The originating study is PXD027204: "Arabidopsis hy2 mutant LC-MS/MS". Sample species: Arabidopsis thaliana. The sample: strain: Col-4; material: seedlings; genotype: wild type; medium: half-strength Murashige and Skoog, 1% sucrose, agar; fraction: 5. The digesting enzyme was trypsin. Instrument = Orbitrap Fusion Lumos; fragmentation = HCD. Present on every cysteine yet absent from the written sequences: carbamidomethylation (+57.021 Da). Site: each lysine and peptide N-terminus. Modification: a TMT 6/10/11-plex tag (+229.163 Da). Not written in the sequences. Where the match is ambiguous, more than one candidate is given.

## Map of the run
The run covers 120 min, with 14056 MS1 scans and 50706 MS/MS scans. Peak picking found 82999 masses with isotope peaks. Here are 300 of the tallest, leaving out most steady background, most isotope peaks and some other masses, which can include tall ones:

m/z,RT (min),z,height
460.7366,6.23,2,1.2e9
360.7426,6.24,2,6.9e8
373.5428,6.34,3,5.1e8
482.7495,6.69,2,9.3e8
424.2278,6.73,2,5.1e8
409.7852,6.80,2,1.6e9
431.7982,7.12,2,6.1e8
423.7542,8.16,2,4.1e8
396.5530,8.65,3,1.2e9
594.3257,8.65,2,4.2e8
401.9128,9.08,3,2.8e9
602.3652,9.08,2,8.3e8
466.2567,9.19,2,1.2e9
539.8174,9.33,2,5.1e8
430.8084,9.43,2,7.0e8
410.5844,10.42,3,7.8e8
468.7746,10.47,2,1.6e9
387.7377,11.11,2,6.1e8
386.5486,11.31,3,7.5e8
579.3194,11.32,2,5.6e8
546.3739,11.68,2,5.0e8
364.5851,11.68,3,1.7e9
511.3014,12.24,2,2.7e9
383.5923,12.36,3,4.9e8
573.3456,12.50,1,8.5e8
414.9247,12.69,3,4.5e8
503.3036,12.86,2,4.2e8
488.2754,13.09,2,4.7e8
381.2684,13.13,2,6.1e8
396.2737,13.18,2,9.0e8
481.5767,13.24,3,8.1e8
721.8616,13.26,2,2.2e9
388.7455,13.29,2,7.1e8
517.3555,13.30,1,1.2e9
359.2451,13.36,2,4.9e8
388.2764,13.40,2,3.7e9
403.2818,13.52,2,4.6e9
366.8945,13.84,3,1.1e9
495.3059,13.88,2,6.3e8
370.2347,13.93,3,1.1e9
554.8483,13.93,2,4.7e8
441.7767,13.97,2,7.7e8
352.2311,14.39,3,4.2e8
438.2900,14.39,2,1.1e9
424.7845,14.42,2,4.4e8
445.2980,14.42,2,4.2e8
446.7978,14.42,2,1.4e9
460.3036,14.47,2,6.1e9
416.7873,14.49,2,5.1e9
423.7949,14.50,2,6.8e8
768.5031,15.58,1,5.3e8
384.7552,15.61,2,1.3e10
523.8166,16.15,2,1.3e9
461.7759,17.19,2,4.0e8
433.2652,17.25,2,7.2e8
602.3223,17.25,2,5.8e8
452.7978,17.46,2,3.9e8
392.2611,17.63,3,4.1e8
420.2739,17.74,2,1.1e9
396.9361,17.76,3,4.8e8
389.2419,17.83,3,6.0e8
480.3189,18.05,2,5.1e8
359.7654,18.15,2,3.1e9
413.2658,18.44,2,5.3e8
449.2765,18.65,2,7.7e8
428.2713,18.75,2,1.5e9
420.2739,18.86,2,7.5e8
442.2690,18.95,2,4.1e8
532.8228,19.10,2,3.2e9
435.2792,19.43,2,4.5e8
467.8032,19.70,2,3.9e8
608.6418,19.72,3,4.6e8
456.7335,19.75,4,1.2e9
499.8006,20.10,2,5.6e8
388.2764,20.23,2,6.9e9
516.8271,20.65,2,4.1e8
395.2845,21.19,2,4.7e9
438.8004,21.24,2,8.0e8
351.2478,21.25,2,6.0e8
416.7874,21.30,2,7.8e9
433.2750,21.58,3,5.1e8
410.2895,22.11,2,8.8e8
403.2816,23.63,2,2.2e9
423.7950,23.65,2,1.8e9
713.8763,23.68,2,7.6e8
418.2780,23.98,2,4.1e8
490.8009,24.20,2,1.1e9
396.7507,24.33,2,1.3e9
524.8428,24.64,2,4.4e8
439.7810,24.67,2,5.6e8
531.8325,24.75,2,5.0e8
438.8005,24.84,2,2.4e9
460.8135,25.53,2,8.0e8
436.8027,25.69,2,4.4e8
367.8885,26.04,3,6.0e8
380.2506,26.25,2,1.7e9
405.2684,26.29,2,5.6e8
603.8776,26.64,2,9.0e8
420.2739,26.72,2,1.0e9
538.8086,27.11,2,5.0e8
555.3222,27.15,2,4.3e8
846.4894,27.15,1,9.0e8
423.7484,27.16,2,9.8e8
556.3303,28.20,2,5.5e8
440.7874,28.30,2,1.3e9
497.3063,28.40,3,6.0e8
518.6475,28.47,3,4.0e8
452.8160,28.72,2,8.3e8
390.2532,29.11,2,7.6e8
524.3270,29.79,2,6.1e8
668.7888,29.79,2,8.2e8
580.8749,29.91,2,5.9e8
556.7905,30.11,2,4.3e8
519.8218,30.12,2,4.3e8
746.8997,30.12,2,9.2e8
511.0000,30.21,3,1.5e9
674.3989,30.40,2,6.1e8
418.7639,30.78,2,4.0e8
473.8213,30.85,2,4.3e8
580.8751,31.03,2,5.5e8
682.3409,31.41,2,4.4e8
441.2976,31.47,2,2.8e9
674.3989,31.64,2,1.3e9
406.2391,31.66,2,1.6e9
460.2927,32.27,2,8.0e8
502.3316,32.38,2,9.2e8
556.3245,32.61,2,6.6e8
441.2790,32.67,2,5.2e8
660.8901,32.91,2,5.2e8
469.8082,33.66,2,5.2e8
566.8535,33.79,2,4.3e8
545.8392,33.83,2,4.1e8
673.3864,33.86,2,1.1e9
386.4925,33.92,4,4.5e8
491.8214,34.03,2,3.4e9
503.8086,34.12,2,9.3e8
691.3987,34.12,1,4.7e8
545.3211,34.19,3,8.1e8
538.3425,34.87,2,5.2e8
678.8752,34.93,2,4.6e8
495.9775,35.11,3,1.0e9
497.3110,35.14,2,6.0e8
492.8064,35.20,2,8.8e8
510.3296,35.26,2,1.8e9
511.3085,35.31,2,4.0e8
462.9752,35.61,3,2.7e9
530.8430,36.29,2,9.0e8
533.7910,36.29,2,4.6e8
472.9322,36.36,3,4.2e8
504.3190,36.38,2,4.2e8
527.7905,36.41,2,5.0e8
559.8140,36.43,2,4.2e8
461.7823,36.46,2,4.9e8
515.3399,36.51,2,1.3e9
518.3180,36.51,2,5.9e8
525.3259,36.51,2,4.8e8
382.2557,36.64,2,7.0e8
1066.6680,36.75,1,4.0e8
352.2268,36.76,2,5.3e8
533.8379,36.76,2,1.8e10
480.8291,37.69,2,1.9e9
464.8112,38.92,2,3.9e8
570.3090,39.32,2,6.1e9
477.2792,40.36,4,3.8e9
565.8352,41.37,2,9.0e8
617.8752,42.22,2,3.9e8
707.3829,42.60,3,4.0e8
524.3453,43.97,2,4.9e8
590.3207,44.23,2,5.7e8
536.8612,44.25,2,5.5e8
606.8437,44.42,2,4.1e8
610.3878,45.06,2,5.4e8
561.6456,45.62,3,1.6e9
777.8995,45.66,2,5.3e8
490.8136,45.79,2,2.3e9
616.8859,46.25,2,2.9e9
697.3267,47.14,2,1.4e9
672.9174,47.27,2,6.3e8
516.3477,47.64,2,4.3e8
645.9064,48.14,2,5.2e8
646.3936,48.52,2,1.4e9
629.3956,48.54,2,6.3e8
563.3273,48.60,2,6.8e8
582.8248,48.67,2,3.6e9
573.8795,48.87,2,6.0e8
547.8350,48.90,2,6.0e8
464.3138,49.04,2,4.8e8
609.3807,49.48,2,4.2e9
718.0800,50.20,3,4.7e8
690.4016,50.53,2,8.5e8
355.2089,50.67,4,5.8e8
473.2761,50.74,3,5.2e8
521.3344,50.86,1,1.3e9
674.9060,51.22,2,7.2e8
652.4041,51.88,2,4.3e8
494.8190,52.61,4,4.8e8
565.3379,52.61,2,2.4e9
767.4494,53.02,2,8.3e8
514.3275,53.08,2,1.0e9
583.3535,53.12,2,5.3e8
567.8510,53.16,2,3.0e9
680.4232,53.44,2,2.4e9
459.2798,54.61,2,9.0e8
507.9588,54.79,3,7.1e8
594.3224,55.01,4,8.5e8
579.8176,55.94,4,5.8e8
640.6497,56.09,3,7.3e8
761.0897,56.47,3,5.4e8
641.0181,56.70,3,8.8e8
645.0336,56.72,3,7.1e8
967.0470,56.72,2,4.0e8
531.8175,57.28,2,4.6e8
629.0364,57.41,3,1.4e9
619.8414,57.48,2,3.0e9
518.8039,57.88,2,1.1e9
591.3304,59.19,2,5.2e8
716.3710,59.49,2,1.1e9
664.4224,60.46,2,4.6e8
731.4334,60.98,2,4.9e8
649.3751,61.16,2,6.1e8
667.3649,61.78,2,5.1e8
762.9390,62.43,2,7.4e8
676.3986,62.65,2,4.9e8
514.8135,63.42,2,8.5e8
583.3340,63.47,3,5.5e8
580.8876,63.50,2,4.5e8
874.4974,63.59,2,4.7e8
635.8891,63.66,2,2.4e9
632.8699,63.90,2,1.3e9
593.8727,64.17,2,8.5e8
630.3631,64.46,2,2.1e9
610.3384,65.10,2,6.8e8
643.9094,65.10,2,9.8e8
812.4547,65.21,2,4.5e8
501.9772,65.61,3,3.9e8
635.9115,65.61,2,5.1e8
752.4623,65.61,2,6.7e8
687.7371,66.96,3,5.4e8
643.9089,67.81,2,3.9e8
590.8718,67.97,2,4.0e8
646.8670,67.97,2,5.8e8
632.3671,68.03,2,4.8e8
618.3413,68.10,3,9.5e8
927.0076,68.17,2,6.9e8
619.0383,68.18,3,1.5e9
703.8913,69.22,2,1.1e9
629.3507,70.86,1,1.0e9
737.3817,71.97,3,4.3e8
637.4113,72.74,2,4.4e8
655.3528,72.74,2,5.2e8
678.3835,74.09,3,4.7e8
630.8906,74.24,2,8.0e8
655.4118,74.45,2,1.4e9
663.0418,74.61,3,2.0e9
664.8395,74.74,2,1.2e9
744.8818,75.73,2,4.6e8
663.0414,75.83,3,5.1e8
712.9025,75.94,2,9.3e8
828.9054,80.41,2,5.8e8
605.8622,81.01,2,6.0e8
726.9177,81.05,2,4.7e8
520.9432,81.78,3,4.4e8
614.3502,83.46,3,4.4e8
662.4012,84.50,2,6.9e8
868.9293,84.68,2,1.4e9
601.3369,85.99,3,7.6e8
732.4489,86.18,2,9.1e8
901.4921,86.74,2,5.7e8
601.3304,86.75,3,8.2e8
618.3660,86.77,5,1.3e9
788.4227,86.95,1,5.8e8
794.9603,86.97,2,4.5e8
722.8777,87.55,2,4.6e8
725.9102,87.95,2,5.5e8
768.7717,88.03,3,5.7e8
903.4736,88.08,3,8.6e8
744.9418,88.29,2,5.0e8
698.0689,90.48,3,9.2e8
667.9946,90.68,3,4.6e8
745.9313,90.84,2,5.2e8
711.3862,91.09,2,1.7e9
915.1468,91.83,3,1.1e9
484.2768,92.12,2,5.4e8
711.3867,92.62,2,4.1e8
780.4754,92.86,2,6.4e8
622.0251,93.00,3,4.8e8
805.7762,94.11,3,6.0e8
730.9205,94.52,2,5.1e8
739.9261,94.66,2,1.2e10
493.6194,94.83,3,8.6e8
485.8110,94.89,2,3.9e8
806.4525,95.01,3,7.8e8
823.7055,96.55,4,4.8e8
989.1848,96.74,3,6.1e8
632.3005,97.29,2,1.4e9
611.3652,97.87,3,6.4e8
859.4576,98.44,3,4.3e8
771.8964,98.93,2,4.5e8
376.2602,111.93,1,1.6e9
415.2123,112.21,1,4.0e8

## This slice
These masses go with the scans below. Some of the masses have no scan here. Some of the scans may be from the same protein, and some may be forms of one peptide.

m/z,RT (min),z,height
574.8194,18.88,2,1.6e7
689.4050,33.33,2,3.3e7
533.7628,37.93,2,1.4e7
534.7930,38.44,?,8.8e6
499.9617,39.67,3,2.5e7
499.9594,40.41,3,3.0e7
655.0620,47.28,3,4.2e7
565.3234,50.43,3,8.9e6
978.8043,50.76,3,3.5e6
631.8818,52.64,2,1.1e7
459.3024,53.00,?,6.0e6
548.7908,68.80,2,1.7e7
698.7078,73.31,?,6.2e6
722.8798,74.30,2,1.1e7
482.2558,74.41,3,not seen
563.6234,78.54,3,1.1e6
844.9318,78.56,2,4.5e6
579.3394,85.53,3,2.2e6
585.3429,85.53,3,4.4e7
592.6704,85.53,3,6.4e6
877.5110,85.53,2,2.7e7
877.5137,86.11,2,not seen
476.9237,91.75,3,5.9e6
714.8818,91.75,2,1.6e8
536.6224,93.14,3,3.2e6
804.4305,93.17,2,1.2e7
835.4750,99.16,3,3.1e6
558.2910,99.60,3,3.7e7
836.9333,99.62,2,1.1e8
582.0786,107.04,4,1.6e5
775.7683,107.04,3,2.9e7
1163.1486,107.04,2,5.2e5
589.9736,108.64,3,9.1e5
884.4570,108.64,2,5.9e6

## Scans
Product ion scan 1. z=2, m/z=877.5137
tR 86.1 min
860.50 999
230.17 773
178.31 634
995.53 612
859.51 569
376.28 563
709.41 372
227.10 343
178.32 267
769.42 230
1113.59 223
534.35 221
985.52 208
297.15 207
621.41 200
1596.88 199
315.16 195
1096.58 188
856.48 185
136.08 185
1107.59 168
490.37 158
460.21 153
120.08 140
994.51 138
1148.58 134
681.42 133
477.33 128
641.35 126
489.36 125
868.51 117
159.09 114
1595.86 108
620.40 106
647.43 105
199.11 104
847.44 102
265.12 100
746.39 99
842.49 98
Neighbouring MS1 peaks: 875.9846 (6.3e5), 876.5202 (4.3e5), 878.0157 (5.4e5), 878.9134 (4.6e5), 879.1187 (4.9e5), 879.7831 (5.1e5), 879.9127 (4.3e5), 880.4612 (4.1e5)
Assigned peaks: {"y1+": 376.28, "y2+": 477.33, "y3+": 534.35, "y4+": 647.43, "b6+": 746.39, "b7+": 847.44, "b8+": 994.51, "b9+": 1107.59, "p-H2O++": 868.51, "imm F": 120.08, "whole tag": 230.17}
Match: SEGSGVTFLLGTK, very high

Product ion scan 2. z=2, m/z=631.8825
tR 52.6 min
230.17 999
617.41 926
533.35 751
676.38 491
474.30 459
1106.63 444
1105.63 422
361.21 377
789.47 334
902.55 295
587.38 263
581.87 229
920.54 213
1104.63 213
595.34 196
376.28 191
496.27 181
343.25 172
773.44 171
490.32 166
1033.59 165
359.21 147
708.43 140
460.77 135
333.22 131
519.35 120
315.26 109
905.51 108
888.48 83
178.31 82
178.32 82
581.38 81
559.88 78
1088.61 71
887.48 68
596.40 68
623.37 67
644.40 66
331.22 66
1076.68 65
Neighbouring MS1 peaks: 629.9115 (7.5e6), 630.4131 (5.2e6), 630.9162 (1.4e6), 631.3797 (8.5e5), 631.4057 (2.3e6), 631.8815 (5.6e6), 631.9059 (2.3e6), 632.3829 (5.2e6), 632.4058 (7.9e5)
Assigned peaks: {"y1+": 376.28, "y2+": 490.32, "y5+": 789.47, "y6+": 902.55, "b1+": 361.21, "b2+": 474.30, "b4+": 644.40, "b5+": 773.44, "b6+": 887.48, "a1+": 333.22, "p-NH3++": 623.37, "whole tag": 230.17}
Match: MIGLENK, very low / MGILENK, very low
The peaks leave doubt about the order of one residue pair.

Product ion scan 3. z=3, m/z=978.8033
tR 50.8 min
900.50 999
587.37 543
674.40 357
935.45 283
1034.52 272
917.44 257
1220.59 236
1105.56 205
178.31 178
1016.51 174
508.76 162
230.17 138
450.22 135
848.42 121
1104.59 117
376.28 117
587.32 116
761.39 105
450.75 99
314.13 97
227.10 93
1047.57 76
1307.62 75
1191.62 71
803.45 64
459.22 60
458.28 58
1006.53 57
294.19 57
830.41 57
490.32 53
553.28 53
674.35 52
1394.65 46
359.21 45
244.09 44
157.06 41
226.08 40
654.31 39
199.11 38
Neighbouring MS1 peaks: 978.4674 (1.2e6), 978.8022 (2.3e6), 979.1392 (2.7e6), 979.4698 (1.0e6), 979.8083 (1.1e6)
Assigned peaks: nothing assigned
Match: unassigned
Seems to contain ions of: EVESSSSVADSSSSSSSGFPESPNK [z=3] - y1+ 376.28, b2+ 458.28, y2+ 490.32, b3+ 587.32, y3+ 587.37, b4+ 674.35, y4+ 674.40, b5+ 761.39, y5+ 803.45, b6+ 848.42, y6+ 900.50, b7+ 935.45, b8+ 1034.52, y7+ 1047.57, y8+ 1104.59, b9+ 1105.56, y9+ 1191.62, b10+ 1220.59, b11+ 1307.62, b12+ 1394.65

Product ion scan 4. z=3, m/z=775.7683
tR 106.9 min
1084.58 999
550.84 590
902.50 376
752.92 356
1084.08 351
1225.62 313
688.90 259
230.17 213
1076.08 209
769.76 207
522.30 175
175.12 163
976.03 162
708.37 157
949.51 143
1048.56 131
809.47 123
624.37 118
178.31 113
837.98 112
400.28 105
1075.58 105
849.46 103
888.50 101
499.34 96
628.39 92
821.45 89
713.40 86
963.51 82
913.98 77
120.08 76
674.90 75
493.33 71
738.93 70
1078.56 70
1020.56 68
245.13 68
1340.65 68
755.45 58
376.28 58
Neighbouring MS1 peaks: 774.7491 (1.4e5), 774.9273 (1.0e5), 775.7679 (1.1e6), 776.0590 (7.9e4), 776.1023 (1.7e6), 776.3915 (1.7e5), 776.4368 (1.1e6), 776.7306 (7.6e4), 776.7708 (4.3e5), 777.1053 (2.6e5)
Assigned peaks: {"y1+": 175.12, "y4+": 522.30, "y6+": 708.37, "y7+": 821.45, "y8+": 949.51, "y9+": 1078.56, "y10+": 1225.62, "y11+": 1340.65, "y12++": 849.46, "y13++": 913.98, "y14++": 963.51, "b2+": 400.28, "b3+": 499.34, "b4+": 628.39, "b5++": 493.33, "b6++": 550.84, "b7++": 624.37, "b8++": 688.90, "b9++": 752.92, "b10++": 809.47, "b11++": 837.98, "b12++": 902.50, "b13++": 976.03, "y2-NH3+": 245.13, "p-H2O+++": 769.76, "imm F": 120.08, "whole tag": 230.17}
Match: GLVEKDFEQIGEFLSR, very high

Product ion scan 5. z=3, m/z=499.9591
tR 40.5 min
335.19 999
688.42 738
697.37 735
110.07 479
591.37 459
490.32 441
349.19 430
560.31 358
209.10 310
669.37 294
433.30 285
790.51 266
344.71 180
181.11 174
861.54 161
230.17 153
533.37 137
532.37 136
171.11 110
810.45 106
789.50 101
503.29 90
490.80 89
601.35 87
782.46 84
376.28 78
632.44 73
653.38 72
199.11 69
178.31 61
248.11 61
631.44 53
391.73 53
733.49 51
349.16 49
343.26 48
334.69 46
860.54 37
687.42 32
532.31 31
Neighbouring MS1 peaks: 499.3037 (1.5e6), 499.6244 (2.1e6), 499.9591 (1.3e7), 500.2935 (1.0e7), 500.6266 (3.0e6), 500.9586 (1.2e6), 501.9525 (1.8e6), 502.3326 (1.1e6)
Assigned peaks: {"y1+": 376.28, "y2+": 433.30, "y3+": 490.32, "y4+": 591.37, "y5+": 688.42, "y5++": 344.71, "b1+": 343.26, "b2+": 503.29, "b3+": 560.31, "b4+": 697.37, "b4++": 349.19, "b5+": 810.45, "a3+": 532.31, "a4+": 669.37, "a5+": 782.46, "internal PT-CO": 171.11, "internal PT": 199.11, "imm H": 110.07, "whole tag": 230.17}
Match: LCGHIPTGGK, very high

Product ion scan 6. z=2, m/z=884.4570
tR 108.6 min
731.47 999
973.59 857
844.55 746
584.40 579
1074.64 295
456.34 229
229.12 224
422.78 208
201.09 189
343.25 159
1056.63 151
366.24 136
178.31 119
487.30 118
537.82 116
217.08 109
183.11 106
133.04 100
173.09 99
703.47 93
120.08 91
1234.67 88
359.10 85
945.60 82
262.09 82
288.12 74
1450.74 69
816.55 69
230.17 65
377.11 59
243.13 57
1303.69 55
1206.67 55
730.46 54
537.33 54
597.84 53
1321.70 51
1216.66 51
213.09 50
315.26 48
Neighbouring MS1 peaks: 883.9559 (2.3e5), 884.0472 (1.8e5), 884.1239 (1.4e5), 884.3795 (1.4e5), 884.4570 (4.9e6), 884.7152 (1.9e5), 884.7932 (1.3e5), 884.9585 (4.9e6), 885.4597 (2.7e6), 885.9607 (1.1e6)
Assigned peaks: {"b1+": 343.25, "b2+": 456.34, "b3+": 584.40, "b4+": 731.47, "b5+": 844.55, "b6+": 973.59, "b7+": 1074.64, "b8+": 1234.67, "b9+": 1321.70, "b10+": 1450.74, "y2-H2O+": 229.12, "b7-H2O+": 1056.63, "b8-H2O+": 1216.66, "b9-H2O+": 1303.69, "a1+": 315.26, "a4+": 703.47, "a5+": 816.55, "a6+": 945.60, "a8+": 1206.67, "internal EA-CO": 173.09, "internal EA": 201.09, "internal SE": 217.08, "internal LE": 243.13, "internal TC": 262.09, "internal SEA": 288.12, "internal CSE-H2O": 359.10, "internal CSE": 377.11, "imm F": 120.08, "imm C(cam)": 133.04, "whole tag": 230.17}
Match: LIQFLETCSEAEV, very high

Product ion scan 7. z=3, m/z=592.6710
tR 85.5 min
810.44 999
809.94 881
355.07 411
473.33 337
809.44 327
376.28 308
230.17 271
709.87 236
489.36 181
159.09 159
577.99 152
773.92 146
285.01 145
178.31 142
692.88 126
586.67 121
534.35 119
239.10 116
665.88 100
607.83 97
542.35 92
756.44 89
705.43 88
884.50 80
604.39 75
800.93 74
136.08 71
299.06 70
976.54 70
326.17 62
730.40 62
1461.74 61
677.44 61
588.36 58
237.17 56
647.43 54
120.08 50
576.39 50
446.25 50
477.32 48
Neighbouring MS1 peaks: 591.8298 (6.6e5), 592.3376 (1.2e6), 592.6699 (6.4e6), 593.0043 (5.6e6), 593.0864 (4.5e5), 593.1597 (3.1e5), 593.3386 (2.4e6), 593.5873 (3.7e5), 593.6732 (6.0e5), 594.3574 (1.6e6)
Assigned peaks: nothing assigned
Match: none found

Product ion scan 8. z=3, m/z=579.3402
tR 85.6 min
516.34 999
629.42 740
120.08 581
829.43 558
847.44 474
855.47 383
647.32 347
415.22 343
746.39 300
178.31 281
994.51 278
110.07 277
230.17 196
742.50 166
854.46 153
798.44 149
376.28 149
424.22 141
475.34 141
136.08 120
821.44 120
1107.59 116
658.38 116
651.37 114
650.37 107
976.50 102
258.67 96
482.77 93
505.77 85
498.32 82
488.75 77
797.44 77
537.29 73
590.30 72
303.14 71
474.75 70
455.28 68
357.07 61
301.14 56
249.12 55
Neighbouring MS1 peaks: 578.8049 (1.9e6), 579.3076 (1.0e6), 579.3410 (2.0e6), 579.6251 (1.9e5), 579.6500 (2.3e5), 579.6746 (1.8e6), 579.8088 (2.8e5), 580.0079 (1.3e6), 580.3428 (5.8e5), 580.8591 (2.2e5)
Compared with scan 1, this peptide measures about 18.01 Da lighter. Recurring here: scan 1's b6+, b7+, b8+, b9+ and y1+. Shifted by that mass: that scan's y3+ to 516.34, y4+ to 629.42.
Assigned peaks: {"y1+": 376.28, "y3+": 516.34, "y3++": 258.67, "y4+": 629.42, "y5+": 742.50, "b4+": 590.30, "b5+": 647.32, "b6+": 746.39, "b7+": 847.44, "b8+": 994.51, "b9+": 1107.59, "y3-H2O+": 498.32, "b7-H2O+": 829.43, "b8-H2O+": 976.50, "internal TF": 249.12, "imm F": 120.08, "whole tag": 230.17}
Match: SEGSGVTFLLGT[Dehydrated]K, high

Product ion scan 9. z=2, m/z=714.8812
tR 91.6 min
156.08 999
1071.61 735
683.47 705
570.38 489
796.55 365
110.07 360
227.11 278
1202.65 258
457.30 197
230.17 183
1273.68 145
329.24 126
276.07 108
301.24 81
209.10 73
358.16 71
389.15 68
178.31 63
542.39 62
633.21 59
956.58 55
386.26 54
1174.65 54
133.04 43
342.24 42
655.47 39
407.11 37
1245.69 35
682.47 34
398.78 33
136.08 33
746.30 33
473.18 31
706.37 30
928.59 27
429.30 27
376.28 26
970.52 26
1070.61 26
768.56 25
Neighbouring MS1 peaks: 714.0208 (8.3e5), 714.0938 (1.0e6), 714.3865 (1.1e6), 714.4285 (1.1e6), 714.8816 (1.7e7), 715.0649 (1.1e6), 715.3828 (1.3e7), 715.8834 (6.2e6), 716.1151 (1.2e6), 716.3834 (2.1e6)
Assigned peaks: {"y1+": 156.08, "y2+": 227.11, "y3+": 358.16, "y4+": 473.18, "y5+": 633.21, "y6+": 746.30, "b1+": 329.24, "b2+": 386.26, "b3+": 457.30, "b4+": 570.38, "b5+": 683.47, "b6+": 796.55, "b7+": 956.58, "b8+": 1071.61, "b9+": 1202.65, "b10+": 1273.68, "y2-H2O+": 209.10, "a1+": 301.24, "a3+": 429.30, "a4+": 542.39, "a5+": 655.47, "a6+": 768.56, "a7+": 928.59, "a9+": 1174.65, "a10+": 1245.69, "p-NH3++": 706.37, "internal CD": 276.07, "internal LCD": 389.15, "internal CDM": 407.11, "imm H": 110.07, "imm C(cam)": 133.04, "whole tag": 230.17}
Match: VGALLLCDMAH, very high

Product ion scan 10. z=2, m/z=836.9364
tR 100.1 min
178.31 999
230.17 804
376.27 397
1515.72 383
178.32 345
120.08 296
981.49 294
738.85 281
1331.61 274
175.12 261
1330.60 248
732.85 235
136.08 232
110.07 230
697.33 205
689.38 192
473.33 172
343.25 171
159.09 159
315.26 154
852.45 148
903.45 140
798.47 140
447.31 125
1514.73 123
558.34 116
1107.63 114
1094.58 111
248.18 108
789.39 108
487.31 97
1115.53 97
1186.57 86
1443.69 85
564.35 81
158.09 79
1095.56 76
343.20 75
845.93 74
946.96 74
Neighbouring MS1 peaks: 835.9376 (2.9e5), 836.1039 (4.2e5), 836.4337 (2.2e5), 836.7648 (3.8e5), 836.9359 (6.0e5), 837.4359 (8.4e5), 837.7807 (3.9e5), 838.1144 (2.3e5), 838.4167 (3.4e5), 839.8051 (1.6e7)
Assigned peaks: {"y1+": 175.12, "y8+": 1115.53, "y9+": 1186.57, "y11+": 1330.60, "b1+": 343.25, "b3+": 487.31, "b4+": 558.34, "b5+": 689.38, "b6+": 852.45, "b7+": 981.49, "b8+": 1094.58, "y1-NH3+": 158.09, "a1+": 315.26, "imm F": 120.08, "imm Y": 136.08, "whole tag": 230.17, "y11+ isotope": 1331.61}
Match: IGSAMYELFQER, very high

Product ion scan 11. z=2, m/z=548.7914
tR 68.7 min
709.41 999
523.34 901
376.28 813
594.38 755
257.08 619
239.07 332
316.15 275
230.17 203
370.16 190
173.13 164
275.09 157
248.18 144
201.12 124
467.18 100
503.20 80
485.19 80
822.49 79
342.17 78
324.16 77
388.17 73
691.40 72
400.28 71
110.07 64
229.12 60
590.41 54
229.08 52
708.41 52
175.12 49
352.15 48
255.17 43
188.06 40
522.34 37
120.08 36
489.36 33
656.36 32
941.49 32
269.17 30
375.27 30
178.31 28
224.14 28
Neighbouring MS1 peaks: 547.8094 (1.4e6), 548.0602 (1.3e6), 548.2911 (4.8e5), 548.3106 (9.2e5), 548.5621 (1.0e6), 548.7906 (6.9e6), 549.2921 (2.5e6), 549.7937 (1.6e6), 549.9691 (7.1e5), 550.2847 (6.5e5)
Assigned peaks: nothing assigned
Match: unknown

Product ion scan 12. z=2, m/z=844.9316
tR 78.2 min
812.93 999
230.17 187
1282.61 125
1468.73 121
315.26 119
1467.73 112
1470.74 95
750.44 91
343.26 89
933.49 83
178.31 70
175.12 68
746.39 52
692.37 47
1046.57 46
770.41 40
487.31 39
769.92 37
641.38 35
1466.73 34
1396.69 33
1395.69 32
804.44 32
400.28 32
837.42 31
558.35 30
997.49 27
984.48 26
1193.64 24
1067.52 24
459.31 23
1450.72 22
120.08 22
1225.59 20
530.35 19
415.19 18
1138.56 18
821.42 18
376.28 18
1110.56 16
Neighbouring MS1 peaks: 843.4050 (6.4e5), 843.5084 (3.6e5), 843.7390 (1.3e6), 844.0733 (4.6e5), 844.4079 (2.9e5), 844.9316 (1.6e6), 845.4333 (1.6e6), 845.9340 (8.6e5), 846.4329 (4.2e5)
Against scan 10, this peptide measures about 15.99 Da heavier. The peaks in common include that scan's b1+, b3+, b4+ and y1+. Moved by the same mass: that scan's b7+ to 997.49, b8+ to 1110.56.
Assigned peaks: {"y1+": 175.12, "y5+": 692.37, "y6+": 821.42, "y7+": 984.48, "b1+": 343.26, "b2+": 400.28, "b3+": 487.31, "b4+": 558.35, "b7+": 997.49, "b8+": 1110.56, "y3-NH3+": 415.19, "y8-CH4SO+": 1067.52, "y9-CH4SO+": 1138.56, "y10-CH4SO+": 1225.59, "y11-CH4SO+": 1282.61, "b5-CH4SO+": 641.38, "b7-CH4SO+": 933.49, "b8-CH4SO+": 1046.57, "b9-CH4SO+": 1193.64, "a1+": 315.26, "a3+": 459.31, "a4+": 530.35, "p-CH4SO++": 812.93, "imm F": 120.08, "whole tag": 230.17}
Match: IGSAM[Oxidation]YELFQER, very high

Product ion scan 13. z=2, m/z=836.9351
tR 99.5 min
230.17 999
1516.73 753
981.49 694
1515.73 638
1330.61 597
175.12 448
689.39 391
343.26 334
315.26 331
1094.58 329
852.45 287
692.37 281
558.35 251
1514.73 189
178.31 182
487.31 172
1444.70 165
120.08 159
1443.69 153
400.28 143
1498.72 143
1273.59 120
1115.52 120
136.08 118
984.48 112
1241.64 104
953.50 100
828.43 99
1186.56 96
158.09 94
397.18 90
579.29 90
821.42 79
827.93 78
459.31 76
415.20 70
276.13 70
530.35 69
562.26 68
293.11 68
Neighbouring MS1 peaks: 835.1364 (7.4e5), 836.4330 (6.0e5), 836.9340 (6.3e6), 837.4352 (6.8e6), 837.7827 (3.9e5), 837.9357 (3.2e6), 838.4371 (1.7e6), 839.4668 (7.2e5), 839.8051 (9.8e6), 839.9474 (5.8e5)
Same precursor as scan 10. The peaks in common include scan 10's b5+, b6+, b7+, b8+, y1+, y8+, y9+ and y11+.
Assigned peaks: {"y1+": 175.12, "y4+": 579.29, "y5+": 692.37, "y6+": 821.42, "y7+": 984.48, "y8+": 1115.52, "y9+": 1186.56, "y10+": 1273.59, "y11+": 1330.61, "b1+": 343.26, "b2+": 400.28, "b3+": 487.31, "b4+": 558.35, "b5+": 689.39, "b6+": 852.45, "b7+": 981.49, "b8+": 1094.58, "b9+": 1241.64, "y1-NH3+": 158.09, "y3-NH3+": 415.20, "y4-NH3+": 562.26, "a1+": 315.26, "a3+": 459.31, "a4+": 530.35, "a7+": 953.50, "p-H2O++": 827.93, "p-NH3++": 828.43, "internal FQ": 276.13, "internal YE": 293.11, "imm F": 120.08, "imm Y": 136.08, "whole tag": 230.17}
Match: IGSAMYELFQER, very high

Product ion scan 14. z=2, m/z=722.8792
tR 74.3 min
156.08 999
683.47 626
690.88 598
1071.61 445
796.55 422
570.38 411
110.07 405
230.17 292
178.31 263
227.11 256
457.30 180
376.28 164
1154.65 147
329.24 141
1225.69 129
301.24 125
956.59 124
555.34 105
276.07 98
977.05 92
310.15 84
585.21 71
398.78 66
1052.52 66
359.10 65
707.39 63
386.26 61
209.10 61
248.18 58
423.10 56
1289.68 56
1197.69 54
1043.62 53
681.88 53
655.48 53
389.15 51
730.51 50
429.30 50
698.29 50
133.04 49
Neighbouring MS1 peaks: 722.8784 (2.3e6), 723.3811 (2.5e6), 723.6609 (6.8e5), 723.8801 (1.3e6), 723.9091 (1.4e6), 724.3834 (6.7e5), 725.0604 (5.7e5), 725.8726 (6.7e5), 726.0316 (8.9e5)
Compared with scan 9, the neutral mass is about 16.00 Da heavier. The peaks in common include that scan's b3+, b4+, b5+, b6+, b7+, b8+, y1+ and y2+. Shifted by that mass: that scan's b10+ to 1289.68.
Assigned peaks: {"y1+": 156.08, "y2+": 227.11, "b1+": 329.24, "b2+": 386.26, "b3+": 457.30, "b4+": 570.38, "b5+": 683.47, "b6+": 796.55, "b7+": 956.59, "b8+": 1071.61, "b10+": 1289.68, "y2-H2O+": 209.10, "y3-CH4SO+": 310.15, "y5-CH4SO+": 585.21, "y6-CH4SO+": 698.29, "y10-CH4SO+": 1052.52, "b9-CH4SO+": 1154.65, "b10-CH4SO+": 1225.69, "a1+": 301.24, "a3+": 429.30, "a5+": 655.48, "a8+": 1043.62, "p-CH4SO++": 690.88, "internal CD": 276.07, "internal LCD": 389.15, "internal CDM[Oxidation]": 423.10, "imm H": 110.07, "imm C(cam)": 133.04, "whole tag": 230.17}
Match: VGALLLCDM[Oxidation]AH, very high

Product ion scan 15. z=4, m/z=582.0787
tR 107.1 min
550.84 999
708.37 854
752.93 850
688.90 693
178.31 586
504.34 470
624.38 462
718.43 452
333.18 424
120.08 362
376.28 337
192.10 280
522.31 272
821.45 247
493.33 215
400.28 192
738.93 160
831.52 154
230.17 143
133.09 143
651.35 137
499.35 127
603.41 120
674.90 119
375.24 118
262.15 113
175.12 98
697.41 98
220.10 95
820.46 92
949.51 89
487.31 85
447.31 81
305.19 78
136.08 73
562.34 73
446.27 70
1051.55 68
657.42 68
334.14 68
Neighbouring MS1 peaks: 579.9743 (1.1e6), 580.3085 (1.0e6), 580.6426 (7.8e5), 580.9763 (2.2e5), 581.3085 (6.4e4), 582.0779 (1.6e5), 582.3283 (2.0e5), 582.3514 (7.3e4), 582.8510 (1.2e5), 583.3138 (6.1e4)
Same neutral mass as scan 4, at another charge and at about the same time. Recurring here: scan 4's b7++, b8++, b9++, y1+, y4+, y6+, y7+ and y8+.
Assigned peaks: {"y1+": 175.12, "y2+": 262.15, "y3+": 375.24, "y4+": 522.31, "y5+": 651.35, "y6+": 708.37, "y7+": 821.45, "y8+": 949.51, "b2+": 400.28, "b3+": 499.35, "b5++": 493.33, "b6++": 550.84, "b7++": 624.38, "b8++": 688.90, "b9++": 752.93, "internal GEF": 334.14, "internal EK": 487.31, "imm F": 120.08, "whole tag": 230.17}
Match: GLVEKDFEQIGEFLSR, very high

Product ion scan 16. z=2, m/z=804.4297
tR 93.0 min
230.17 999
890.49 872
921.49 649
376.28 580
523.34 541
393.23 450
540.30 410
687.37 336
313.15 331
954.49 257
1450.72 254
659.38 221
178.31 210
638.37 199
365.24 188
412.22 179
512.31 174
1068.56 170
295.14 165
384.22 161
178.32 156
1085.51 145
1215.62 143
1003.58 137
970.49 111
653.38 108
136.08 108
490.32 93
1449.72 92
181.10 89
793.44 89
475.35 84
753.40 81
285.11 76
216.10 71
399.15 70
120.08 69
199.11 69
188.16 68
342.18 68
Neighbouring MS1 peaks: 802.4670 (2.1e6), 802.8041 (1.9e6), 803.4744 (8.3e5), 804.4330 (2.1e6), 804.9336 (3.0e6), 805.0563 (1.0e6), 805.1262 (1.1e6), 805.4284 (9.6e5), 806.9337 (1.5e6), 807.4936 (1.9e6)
Assigned peaks: {"y1+": 376.28, "y2+": 523.34, "y3+": 638.37, "y4+": 753.40, "y6+": 921.49, "y7+": 1068.56, "y8+": 1215.62, "b1+": 393.23, "b2+": 540.30, "b3+": 687.37, "b6+": 970.49, "b7+": 1085.51, "a1+": 365.24, "a2+": 512.31, "a3+": 659.38, "internal PADD": 399.15, "imm F": 120.08, "imm Y": 136.08, "whole tag": 230.17}
Match: YFFPADDFK, very high

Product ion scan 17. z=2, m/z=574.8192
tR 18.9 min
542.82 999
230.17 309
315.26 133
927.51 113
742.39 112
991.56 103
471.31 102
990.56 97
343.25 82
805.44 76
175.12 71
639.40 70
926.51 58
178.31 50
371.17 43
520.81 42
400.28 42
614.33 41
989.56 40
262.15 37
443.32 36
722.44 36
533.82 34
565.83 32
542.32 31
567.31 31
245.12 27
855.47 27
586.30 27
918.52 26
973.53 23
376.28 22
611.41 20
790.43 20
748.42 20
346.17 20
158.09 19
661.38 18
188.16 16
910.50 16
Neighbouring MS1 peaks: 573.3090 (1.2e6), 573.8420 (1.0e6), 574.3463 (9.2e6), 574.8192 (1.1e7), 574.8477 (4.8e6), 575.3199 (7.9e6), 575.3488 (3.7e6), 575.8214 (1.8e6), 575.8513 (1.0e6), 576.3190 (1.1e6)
Assigned peaks: {"y1+": 175.12, "y2+": 262.15, "b1+": 343.25, "b2+": 400.28, "b3+": 471.31, "b5+": 639.40, "y1-NH3+": 158.09, "y2-NH3+": 245.12, "y3-NH3+": 346.17, "y6-CH4SO+": 614.33, "y8-CH4SO+": 742.39, "b6-CH4SO+": 722.44, "a1+": 315.26, "a3+": 443.32, "a5+": 611.41, "p-CH4SO++": 542.82, "whole tag": 230.17}
Match: IGAPAM[Oxidation]TSR, very high

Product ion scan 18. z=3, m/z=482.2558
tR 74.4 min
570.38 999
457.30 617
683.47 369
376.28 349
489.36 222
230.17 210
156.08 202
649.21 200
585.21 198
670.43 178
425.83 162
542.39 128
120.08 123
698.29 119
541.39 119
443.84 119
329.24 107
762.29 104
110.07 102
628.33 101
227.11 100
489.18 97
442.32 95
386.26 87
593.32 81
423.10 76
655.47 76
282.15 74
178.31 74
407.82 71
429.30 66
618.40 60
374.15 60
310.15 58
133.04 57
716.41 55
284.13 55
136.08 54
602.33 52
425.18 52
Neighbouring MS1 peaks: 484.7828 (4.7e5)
The same neutral mass as scan 14, at another charge and at about the same time. Shared peaks include that scan's b1+, b2+, b3+, b4+, b5+, y1+ and y2+.
Assigned peaks: {"y1+": 156.08, "y2+": 227.11, "y3+": 374.15, "y4+": 489.18, "y5+": 649.21, "y6+": 762.29, "b1+": 329.24, "b2+": 386.26, "b3+": 457.30, "b4+": 570.38, "b5+": 683.47, "y3-CH4SO+": 310.15, "y4-CH4SO+": 425.18, "y5-CH4SO+": 585.21, "y6-CH4SO+": 698.29, "a3+": 429.30, "a4+": 542.39, "a5+": 655.47, "internal CDM[Oxidation]": 423.10, "imm H": 110.07, "imm C(cam)": 133.04, "whole tag": 230.17}
Match: VGALLLCDM[Oxidation]AH, very high

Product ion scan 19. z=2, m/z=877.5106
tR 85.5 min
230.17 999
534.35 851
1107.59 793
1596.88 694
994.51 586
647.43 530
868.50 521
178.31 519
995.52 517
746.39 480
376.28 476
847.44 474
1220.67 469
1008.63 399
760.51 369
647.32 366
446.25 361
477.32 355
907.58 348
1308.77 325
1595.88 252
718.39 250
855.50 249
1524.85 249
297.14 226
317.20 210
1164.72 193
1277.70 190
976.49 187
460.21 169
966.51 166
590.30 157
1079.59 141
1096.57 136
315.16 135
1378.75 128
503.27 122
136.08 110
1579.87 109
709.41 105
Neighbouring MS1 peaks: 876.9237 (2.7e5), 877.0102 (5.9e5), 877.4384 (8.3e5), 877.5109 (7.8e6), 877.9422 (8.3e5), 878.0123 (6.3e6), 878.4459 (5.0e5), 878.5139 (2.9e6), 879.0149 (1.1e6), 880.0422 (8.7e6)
Same precursor as scan 1. Shared peaks include scan 1's b6+, b7+, b8+, b9+, y1+, y2+, y3+ and y4+.
Assigned peaks: {"y1+": 376.28, "y2+": 477.32, "y3+": 534.35, "y4+": 647.43, "y5+": 760.51, "y6+": 907.58, "y7+": 1008.63, "y9+": 1164.72, "y11+": 1308.77, "b1+": 317.20, "b2+": 446.25, "b3+": 503.27, "b4+": 590.30, "b5+": 647.32, "b6+": 746.39, "b7+": 847.44, "b8+": 994.51, "b9+": 1107.59, "b10+": 1220.67, "b11+": 1277.70, "b12+": 1378.75, "b8-H2O+": 976.49, "a6+": 718.39, "a8+": 966.51, "a9+": 1079.59, "p-H2O++": 868.50, "whole tag": 230.17}
Match: SEGSGVTFLLGTK, very high

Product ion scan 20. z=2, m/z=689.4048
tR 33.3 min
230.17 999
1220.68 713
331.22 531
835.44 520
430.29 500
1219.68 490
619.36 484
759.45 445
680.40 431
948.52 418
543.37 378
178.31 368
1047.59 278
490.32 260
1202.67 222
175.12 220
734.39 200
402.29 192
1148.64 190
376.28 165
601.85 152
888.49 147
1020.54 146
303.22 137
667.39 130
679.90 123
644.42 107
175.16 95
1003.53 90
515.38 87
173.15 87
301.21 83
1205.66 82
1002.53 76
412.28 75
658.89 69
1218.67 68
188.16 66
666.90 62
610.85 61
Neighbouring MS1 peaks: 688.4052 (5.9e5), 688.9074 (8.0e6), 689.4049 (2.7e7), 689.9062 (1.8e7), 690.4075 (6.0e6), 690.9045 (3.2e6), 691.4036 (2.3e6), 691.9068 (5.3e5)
Assigned peaks: {"y1+": 376.28, "y2+": 490.32, "y3+": 619.36, "y4+": 734.39, "y5+": 835.44, "y6+": 948.52, "y7+": 1047.59, "b1+": 331.22, "b2+": 430.29, "b3+": 543.37, "b4+": 644.42, "b5+": 759.45, "b6+": 888.49, "b7+": 1002.53, "b2-H2O+": 412.28, "a1+": 303.22, "a2+": 402.29, "a3+": 515.38, "p-H2O++": 680.40, "whole tag": 230.17, "b7+ isotope": 1003.53}
Match: TVITDENK, very high

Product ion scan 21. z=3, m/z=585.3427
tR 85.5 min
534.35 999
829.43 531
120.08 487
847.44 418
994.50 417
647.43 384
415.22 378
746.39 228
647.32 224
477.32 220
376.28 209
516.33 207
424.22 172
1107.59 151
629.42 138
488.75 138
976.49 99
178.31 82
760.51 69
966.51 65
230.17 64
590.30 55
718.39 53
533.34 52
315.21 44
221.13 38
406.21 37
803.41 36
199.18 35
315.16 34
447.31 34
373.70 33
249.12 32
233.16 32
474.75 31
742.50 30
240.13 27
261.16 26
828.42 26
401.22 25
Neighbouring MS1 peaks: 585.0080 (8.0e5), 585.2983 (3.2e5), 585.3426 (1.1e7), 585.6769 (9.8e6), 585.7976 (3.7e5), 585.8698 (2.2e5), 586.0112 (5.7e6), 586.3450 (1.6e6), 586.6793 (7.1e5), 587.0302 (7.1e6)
The same neutral mass as scan 19, at another charge and at about the same time. The peaks in common include scan 19's b7+, b8+, b9+, y1+, y2+, y3+, y4+ and y5+.
Assigned peaks: {"y1+": 376.28, "y2+": 477.32, "y3+": 534.35, "y4+": 647.43, "y5+": 760.51, "b4+": 590.30, "b5+": 647.32, "b6+": 746.39, "b7+": 847.44, "b8+": 994.50, "b9+": 1107.59, "y3-H2O+": 516.33, "y4-H2O+": 629.42, "y4-H2O++": 315.21, "y5-H2O+": 742.50, "b7-H2O+": 829.43, "b8-H2O+": 976.49, "a6+": 718.39, "a8+": 966.51, "internal TF-CO": 221.13, "internal FL-CO": 233.16, "internal TF": 249.12, "internal FL": 261.16, "imm F": 120.08, "whole tag": 230.17}
Match: SEGSGVTFLLGTK, very high

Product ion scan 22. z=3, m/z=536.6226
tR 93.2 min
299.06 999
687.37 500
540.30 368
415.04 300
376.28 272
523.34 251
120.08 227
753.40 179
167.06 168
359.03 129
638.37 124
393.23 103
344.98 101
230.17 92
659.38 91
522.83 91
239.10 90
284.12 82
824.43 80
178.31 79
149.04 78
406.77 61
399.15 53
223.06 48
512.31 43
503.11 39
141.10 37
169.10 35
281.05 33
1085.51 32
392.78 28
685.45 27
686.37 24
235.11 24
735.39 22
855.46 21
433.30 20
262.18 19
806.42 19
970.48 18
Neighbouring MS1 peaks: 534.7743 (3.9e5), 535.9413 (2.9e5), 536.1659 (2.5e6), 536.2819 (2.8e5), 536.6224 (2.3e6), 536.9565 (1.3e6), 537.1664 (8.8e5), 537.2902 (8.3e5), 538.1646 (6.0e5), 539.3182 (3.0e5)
Same neutral mass as scan 16, at another charge and at about the same time. The peaks in common include scan 16's b2+, b3+, b6+, b7+, y1+, y2+, y3+ and y4+.
Assigned peaks: {"y1+": 376.28, "y2+": 523.34, "y2++": 262.18, "y3+": 638.37, "y4+": 753.40, "y5+": 824.43, "b1+": 393.23, "b2+": 540.30, "b3+": 687.37, "b5+": 855.46, "b6+": 970.48, "b7+": 1085.51, "y4-H2O+": 735.39, "y5-H2O+": 806.42, "a2+": 512.31, "a3+": 659.38, "internal PA-CO": 141.10, "internal PA": 169.10, "internal PAD": 284.12, "internal PADD": 399.15, "imm F": 120.08, "whole tag": 230.17}
Match: YFFPADDFK, very high

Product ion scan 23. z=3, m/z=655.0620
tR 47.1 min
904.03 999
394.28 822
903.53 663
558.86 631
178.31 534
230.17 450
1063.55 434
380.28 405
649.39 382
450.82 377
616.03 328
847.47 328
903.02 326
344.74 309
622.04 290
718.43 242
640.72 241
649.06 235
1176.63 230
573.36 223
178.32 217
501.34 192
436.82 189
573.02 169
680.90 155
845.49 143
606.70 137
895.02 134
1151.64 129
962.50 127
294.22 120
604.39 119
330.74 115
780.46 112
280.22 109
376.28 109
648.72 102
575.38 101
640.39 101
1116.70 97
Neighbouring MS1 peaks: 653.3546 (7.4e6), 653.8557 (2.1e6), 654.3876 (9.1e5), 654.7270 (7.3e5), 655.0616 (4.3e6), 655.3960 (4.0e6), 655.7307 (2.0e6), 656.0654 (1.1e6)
Assigned peaks: {"y3+": 604.39, "y4+": 718.43, "y5+": 847.47, "y6+": 962.50, "y7+": 1063.55, "y8+": 1176.63, "b1++": 294.22, "b2++": 344.74, "b3++": 394.28, "b4++": 450.82, "b5++": 501.34, "b6+": 1116.70, "b6++": 558.86, "p-H2O+++": 649.06, "p-NH3+++": 649.39, "whole tag": 230.17}
Match: KTVITDENKEV, very high

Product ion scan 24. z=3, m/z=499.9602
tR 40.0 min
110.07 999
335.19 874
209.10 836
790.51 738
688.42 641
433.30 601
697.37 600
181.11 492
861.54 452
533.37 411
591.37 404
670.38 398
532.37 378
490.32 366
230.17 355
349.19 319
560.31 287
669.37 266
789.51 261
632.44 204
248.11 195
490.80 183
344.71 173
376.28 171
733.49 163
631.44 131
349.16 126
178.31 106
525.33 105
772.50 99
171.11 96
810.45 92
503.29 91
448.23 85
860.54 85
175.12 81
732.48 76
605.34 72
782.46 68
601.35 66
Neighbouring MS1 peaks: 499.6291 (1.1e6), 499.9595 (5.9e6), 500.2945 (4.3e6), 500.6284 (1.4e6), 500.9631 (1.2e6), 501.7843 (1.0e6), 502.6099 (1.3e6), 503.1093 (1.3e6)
The same precursor as scan 5. Recurring here: scan 5's b4++, b5+, y1+, y2+, y3+, y4+, y5+ and y5++.
Assigned peaks: {"y1+": 376.28, "y2+": 433.30, "y3+": 490.32, "y4+": 591.37, "y5+": 688.42, "y5++": 344.71, "b2+": 503.29, "b3+": 560.31, "b4+": 697.37, "b4++": 349.19, "b5+": 810.45, "a4+": 669.37, "a5+": 782.46, "imm H": 110.07, "whole tag": 230.17}
Match: LCGHIPTGGK, very high

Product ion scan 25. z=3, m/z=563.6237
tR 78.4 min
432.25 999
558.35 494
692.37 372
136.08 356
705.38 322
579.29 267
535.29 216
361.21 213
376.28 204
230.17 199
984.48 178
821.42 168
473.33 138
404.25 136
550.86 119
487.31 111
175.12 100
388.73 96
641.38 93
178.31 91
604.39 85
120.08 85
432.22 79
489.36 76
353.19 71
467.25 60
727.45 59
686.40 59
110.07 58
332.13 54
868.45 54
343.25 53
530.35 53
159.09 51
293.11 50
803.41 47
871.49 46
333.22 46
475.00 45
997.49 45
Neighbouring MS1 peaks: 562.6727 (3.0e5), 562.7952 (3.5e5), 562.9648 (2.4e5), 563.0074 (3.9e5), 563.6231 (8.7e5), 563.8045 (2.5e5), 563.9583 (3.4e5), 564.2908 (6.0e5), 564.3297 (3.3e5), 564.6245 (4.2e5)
Same neutral mass as scan 12, at another charge and at about the same time. The peaks in common include that scan's b1+, b3+, b4+, b7+, y1+, y5+, y6+ and y7+.
Assigned peaks: {"y1+": 175.12, "y3+": 432.22, "y4+": 579.29, "y5+": 692.37, "y6+": 821.42, "y7+": 984.48, "b1+": 343.25, "b3+": 487.31, "b4+": 558.35, "b5+": 705.38, "b6+": 868.45, "b7+": 997.49, "y6-H2O+": 803.41, "b5-CH4SO+": 641.38, "a4+": 530.35, "internal YE": 293.11, "imm F": 120.08, "imm Y": 136.08, "whole tag": 230.17}
Match: IGSAM[Oxidation]YELFQER, very high

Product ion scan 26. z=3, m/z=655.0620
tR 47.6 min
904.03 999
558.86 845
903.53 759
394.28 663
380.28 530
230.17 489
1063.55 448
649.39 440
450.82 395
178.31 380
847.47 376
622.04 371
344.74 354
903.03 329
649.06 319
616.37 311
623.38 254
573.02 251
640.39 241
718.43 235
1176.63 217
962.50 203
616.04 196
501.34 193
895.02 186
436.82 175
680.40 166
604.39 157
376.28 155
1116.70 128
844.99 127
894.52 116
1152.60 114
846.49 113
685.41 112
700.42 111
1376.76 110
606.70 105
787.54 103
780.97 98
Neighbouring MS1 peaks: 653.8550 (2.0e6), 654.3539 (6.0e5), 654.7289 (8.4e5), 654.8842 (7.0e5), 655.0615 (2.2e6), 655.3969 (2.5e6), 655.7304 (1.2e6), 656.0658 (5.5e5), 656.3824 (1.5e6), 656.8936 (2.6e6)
The same precursor as scan 23. The peaks in common include scan 23's b6+, b6++, y3+, y4+, y5+, y6+, y7+ and y8+.
Assigned peaks: {"y3+": 604.39, "y4+": 718.43, "y5+": 847.47, "y6+": 962.50, "y7+": 1063.55, "y8+": 1176.63, "y10+": 1376.76, "b2++": 344.74, "b3+": 787.54, "b3++": 394.28, "b4++": 450.82, "b5++": 501.34, "b6+": 1116.70, "b6++": 558.86, "b7++": 623.38, "b8++": 680.40, "y4-H2O+": 700.42, "p-H2O+++": 649.06, "p-NH3+++": 649.39, "whole tag": 230.17}
Match: KTVITDENKEV, very high

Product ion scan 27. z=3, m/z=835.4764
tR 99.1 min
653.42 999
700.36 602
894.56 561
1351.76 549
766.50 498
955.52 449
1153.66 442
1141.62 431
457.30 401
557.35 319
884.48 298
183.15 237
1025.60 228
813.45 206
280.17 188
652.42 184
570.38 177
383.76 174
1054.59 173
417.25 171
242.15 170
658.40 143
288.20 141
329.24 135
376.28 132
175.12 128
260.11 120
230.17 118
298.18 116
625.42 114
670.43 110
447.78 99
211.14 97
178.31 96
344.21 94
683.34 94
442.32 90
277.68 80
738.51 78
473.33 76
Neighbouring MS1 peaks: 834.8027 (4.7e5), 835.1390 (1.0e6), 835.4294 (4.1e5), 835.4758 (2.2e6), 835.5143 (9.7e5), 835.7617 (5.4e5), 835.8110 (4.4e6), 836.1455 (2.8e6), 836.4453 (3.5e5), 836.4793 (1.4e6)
Assigned peaks: {"y1+": 175.12, "y2+": 288.20, "y3+": 417.25, "y6+": 700.36, "y7+": 813.45, "y8+": 884.48, "y9+": 955.52, "y10+": 1054.59, "y11+": 1141.62, "y13+": 1351.76, "b1+": 344.21, "b2+": 457.30, "b4+": 653.42, "b5+": 766.50, "b6+": 894.56, "b7+": 1025.60, "b8+": 1153.66, "y6-NH3+": 683.34, "a4+": 625.42, "a5+": 738.51, "internal LP-CO": 183.15, "internal LP": 211.14, "internal IQ": 242.15, "internal QM": 260.11, "internal PIS-H2O": 280.17, "internal PIS": 298.18, "whole tag": 230.17}
Match: NLPVIQMQPISVAAIPADELR, very high

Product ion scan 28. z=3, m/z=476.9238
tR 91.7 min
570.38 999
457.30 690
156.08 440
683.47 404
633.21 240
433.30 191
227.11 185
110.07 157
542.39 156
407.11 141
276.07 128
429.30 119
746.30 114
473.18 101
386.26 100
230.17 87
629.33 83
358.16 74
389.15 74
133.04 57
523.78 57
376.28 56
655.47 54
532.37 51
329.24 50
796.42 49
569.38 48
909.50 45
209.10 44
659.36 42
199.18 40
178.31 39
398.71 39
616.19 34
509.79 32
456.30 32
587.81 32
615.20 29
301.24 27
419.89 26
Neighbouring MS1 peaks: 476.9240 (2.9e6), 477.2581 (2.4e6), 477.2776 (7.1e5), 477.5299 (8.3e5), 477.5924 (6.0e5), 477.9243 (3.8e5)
The same neutral mass as scan 9, at another charge and at about the same time. Shared peaks include that scan's b4+, b5+, y1+, y2+, y3+, y4+, y5+ and y6+.
Assigned peaks: {"y1+": 156.08, "y2+": 227.11, "y3+": 358.16, "y4+": 473.18, "y5+": 633.21, "y6+": 746.30, "b1+": 329.24, "b2+": 386.26, "b3+": 457.30, "b4+": 570.38, "b5+": 683.47, "y2-H2O+": 209.10, "y5-H2O+": 615.20, "a1+": 301.24, "a3+": 429.30, "a4+": 542.39, "a5+": 655.47, "internal CD": 276.07, "internal LCD": 389.15, "internal CDM": 407.11, "imm H": 110.07, "imm C(cam)": 133.04, "whole tag": 230.17}
Match: VGALLLCDMAH, very high

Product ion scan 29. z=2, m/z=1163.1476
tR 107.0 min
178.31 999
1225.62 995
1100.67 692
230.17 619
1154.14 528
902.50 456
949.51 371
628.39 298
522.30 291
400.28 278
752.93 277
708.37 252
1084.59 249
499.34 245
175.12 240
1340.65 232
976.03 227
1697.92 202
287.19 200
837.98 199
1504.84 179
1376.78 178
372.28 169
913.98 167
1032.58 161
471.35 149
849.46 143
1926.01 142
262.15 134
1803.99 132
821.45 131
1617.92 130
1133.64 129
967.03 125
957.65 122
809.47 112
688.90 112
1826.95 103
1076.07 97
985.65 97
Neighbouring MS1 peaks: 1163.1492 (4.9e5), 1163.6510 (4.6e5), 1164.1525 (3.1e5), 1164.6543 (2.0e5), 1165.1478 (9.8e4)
Same neutral mass as scan 4, in a different charge state and at about the same time. Shared peaks include that scan's y4+, y6+, y7+, y8+, y10+, y11+, y12++ and y13++.
Assigned peaks: {"y1+": 175.12, "y2+": 262.15, "y4+": 522.30, "y6+": 708.37, "y7+": 821.45, "y8+": 949.51, "y10+": 1225.62, "y11+": 1340.65, "y12+": 1697.92, "y12++": 849.46, "y13+": 1826.95, "y13++": 913.98, "y14+": 1926.01, "b1+": 287.19, "b2+": 400.28, "b3+": 499.34, "b4+": 628.39, "b5+": 985.65, "b6+": 1100.67, "b8+": 1376.78, "b8++": 688.90, "b9+": 1504.84, "b9++": 752.93, "b10+": 1617.92, "b10++": 809.47, "b11++": 837.98, "b12+": 1803.99, "b12++": 902.50, "b13++": 976.03, "b14++": 1032.58, "b13-H2O++": 967.03, "a2+": 372.28, "a3+": 471.35, "a5+": 957.65, "p-H2O++": 1154.14, "whole tag": 230.17}
Match: GLVEKDFEQIGEFLSR, very high

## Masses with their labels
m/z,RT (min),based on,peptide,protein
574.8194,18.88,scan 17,IGAPAM[Oxidation]TSR,SHM4
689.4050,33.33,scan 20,TVITDENK,At5g48480
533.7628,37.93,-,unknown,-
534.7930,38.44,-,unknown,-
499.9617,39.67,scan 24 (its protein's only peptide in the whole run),LCGHIPTGGK,PGIP1 (rests on one peptide)
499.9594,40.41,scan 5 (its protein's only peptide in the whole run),LCGHIPTGGK,PGIP1 (rests on one peptide)
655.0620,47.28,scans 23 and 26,KTVITDENKEV,At5g48480
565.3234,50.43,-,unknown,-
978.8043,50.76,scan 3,unknown,-
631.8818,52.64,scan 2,MIGLENK (only a guess),-
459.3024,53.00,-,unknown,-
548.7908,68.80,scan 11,unknown,-
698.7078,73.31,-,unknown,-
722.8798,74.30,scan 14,VGALLLCDM[Oxidation]AH,SHM4
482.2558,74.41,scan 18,VGALLLCDM[Oxidation]AH,SHM4
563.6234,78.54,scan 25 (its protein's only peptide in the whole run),IGSAM[Oxidation]YELFQER,At5g08300 (rests on one peptide)
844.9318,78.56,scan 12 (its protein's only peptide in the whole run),IGSAM[Oxidation]YELFQER,At5g08300 (rests on one peptide)
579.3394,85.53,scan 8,SEGSGVTFLLGT[Dehydrated]K,At5g48480
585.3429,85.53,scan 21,SEGSGVTFLLGTK,At5g48480
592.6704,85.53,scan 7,unknown,-
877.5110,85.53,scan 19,SEGSGVTFLLGTK,At5g48480
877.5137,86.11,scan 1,SEGSGVTFLLGTK,At5g48480
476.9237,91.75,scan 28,VGALLLCDMAH,SHM4
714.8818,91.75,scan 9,VGALLLCDMAH,SHM4
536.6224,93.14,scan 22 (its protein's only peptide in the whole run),YFFPADDFK,HXXXD-type acyl-transferase family protein (A0A384L9F6) (rests on one peptide)
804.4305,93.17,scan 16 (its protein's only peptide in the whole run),YFFPADDFK,HXXXD-type acyl-transferase family protein (A0A384L9F6) (rests on one peptide)
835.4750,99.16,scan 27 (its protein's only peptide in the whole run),NLPVIQMQPISVAAIPADELR,CARK1 (rests on one peptide)
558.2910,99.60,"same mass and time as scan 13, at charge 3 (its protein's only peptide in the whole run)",IGSAMYELFQER,At5g08300 (rests on one peptide)
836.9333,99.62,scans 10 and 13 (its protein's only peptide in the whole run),IGSAMYELFQER,At5g08300 (rests on one peptide)
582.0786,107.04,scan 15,GLVEKDFEQIGEFLSR,SHM4
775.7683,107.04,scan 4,GLVEKDFEQIGEFLSR,SHM4
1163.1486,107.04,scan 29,GLVEKDFEQIGEFLSR,SHM4
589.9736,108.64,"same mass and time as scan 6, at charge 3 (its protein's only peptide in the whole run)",LIQFLETCSEAEV,DSP4 (rests on one peptide)
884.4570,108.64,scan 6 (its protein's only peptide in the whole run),LIQFLETCSEAEV,DSP4 (rests on one peptide)

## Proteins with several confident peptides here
- Scans 1, 8, 19, 20, 21, 23 and 26: 3 peptides of Uncharacterized protein At5g48480 (At5g48480, Q9LV66). These scans cover residues 98-110 and 156-166 of its 166 residues.
- Scans 4, 9, 14, 15, 17, 18, 28 and 29: 3 peptides of Serine hydroxymethyltransferase 4 (SHM4, O23254). These scans cover residues 208-218 and 390-414 of its 471 residues.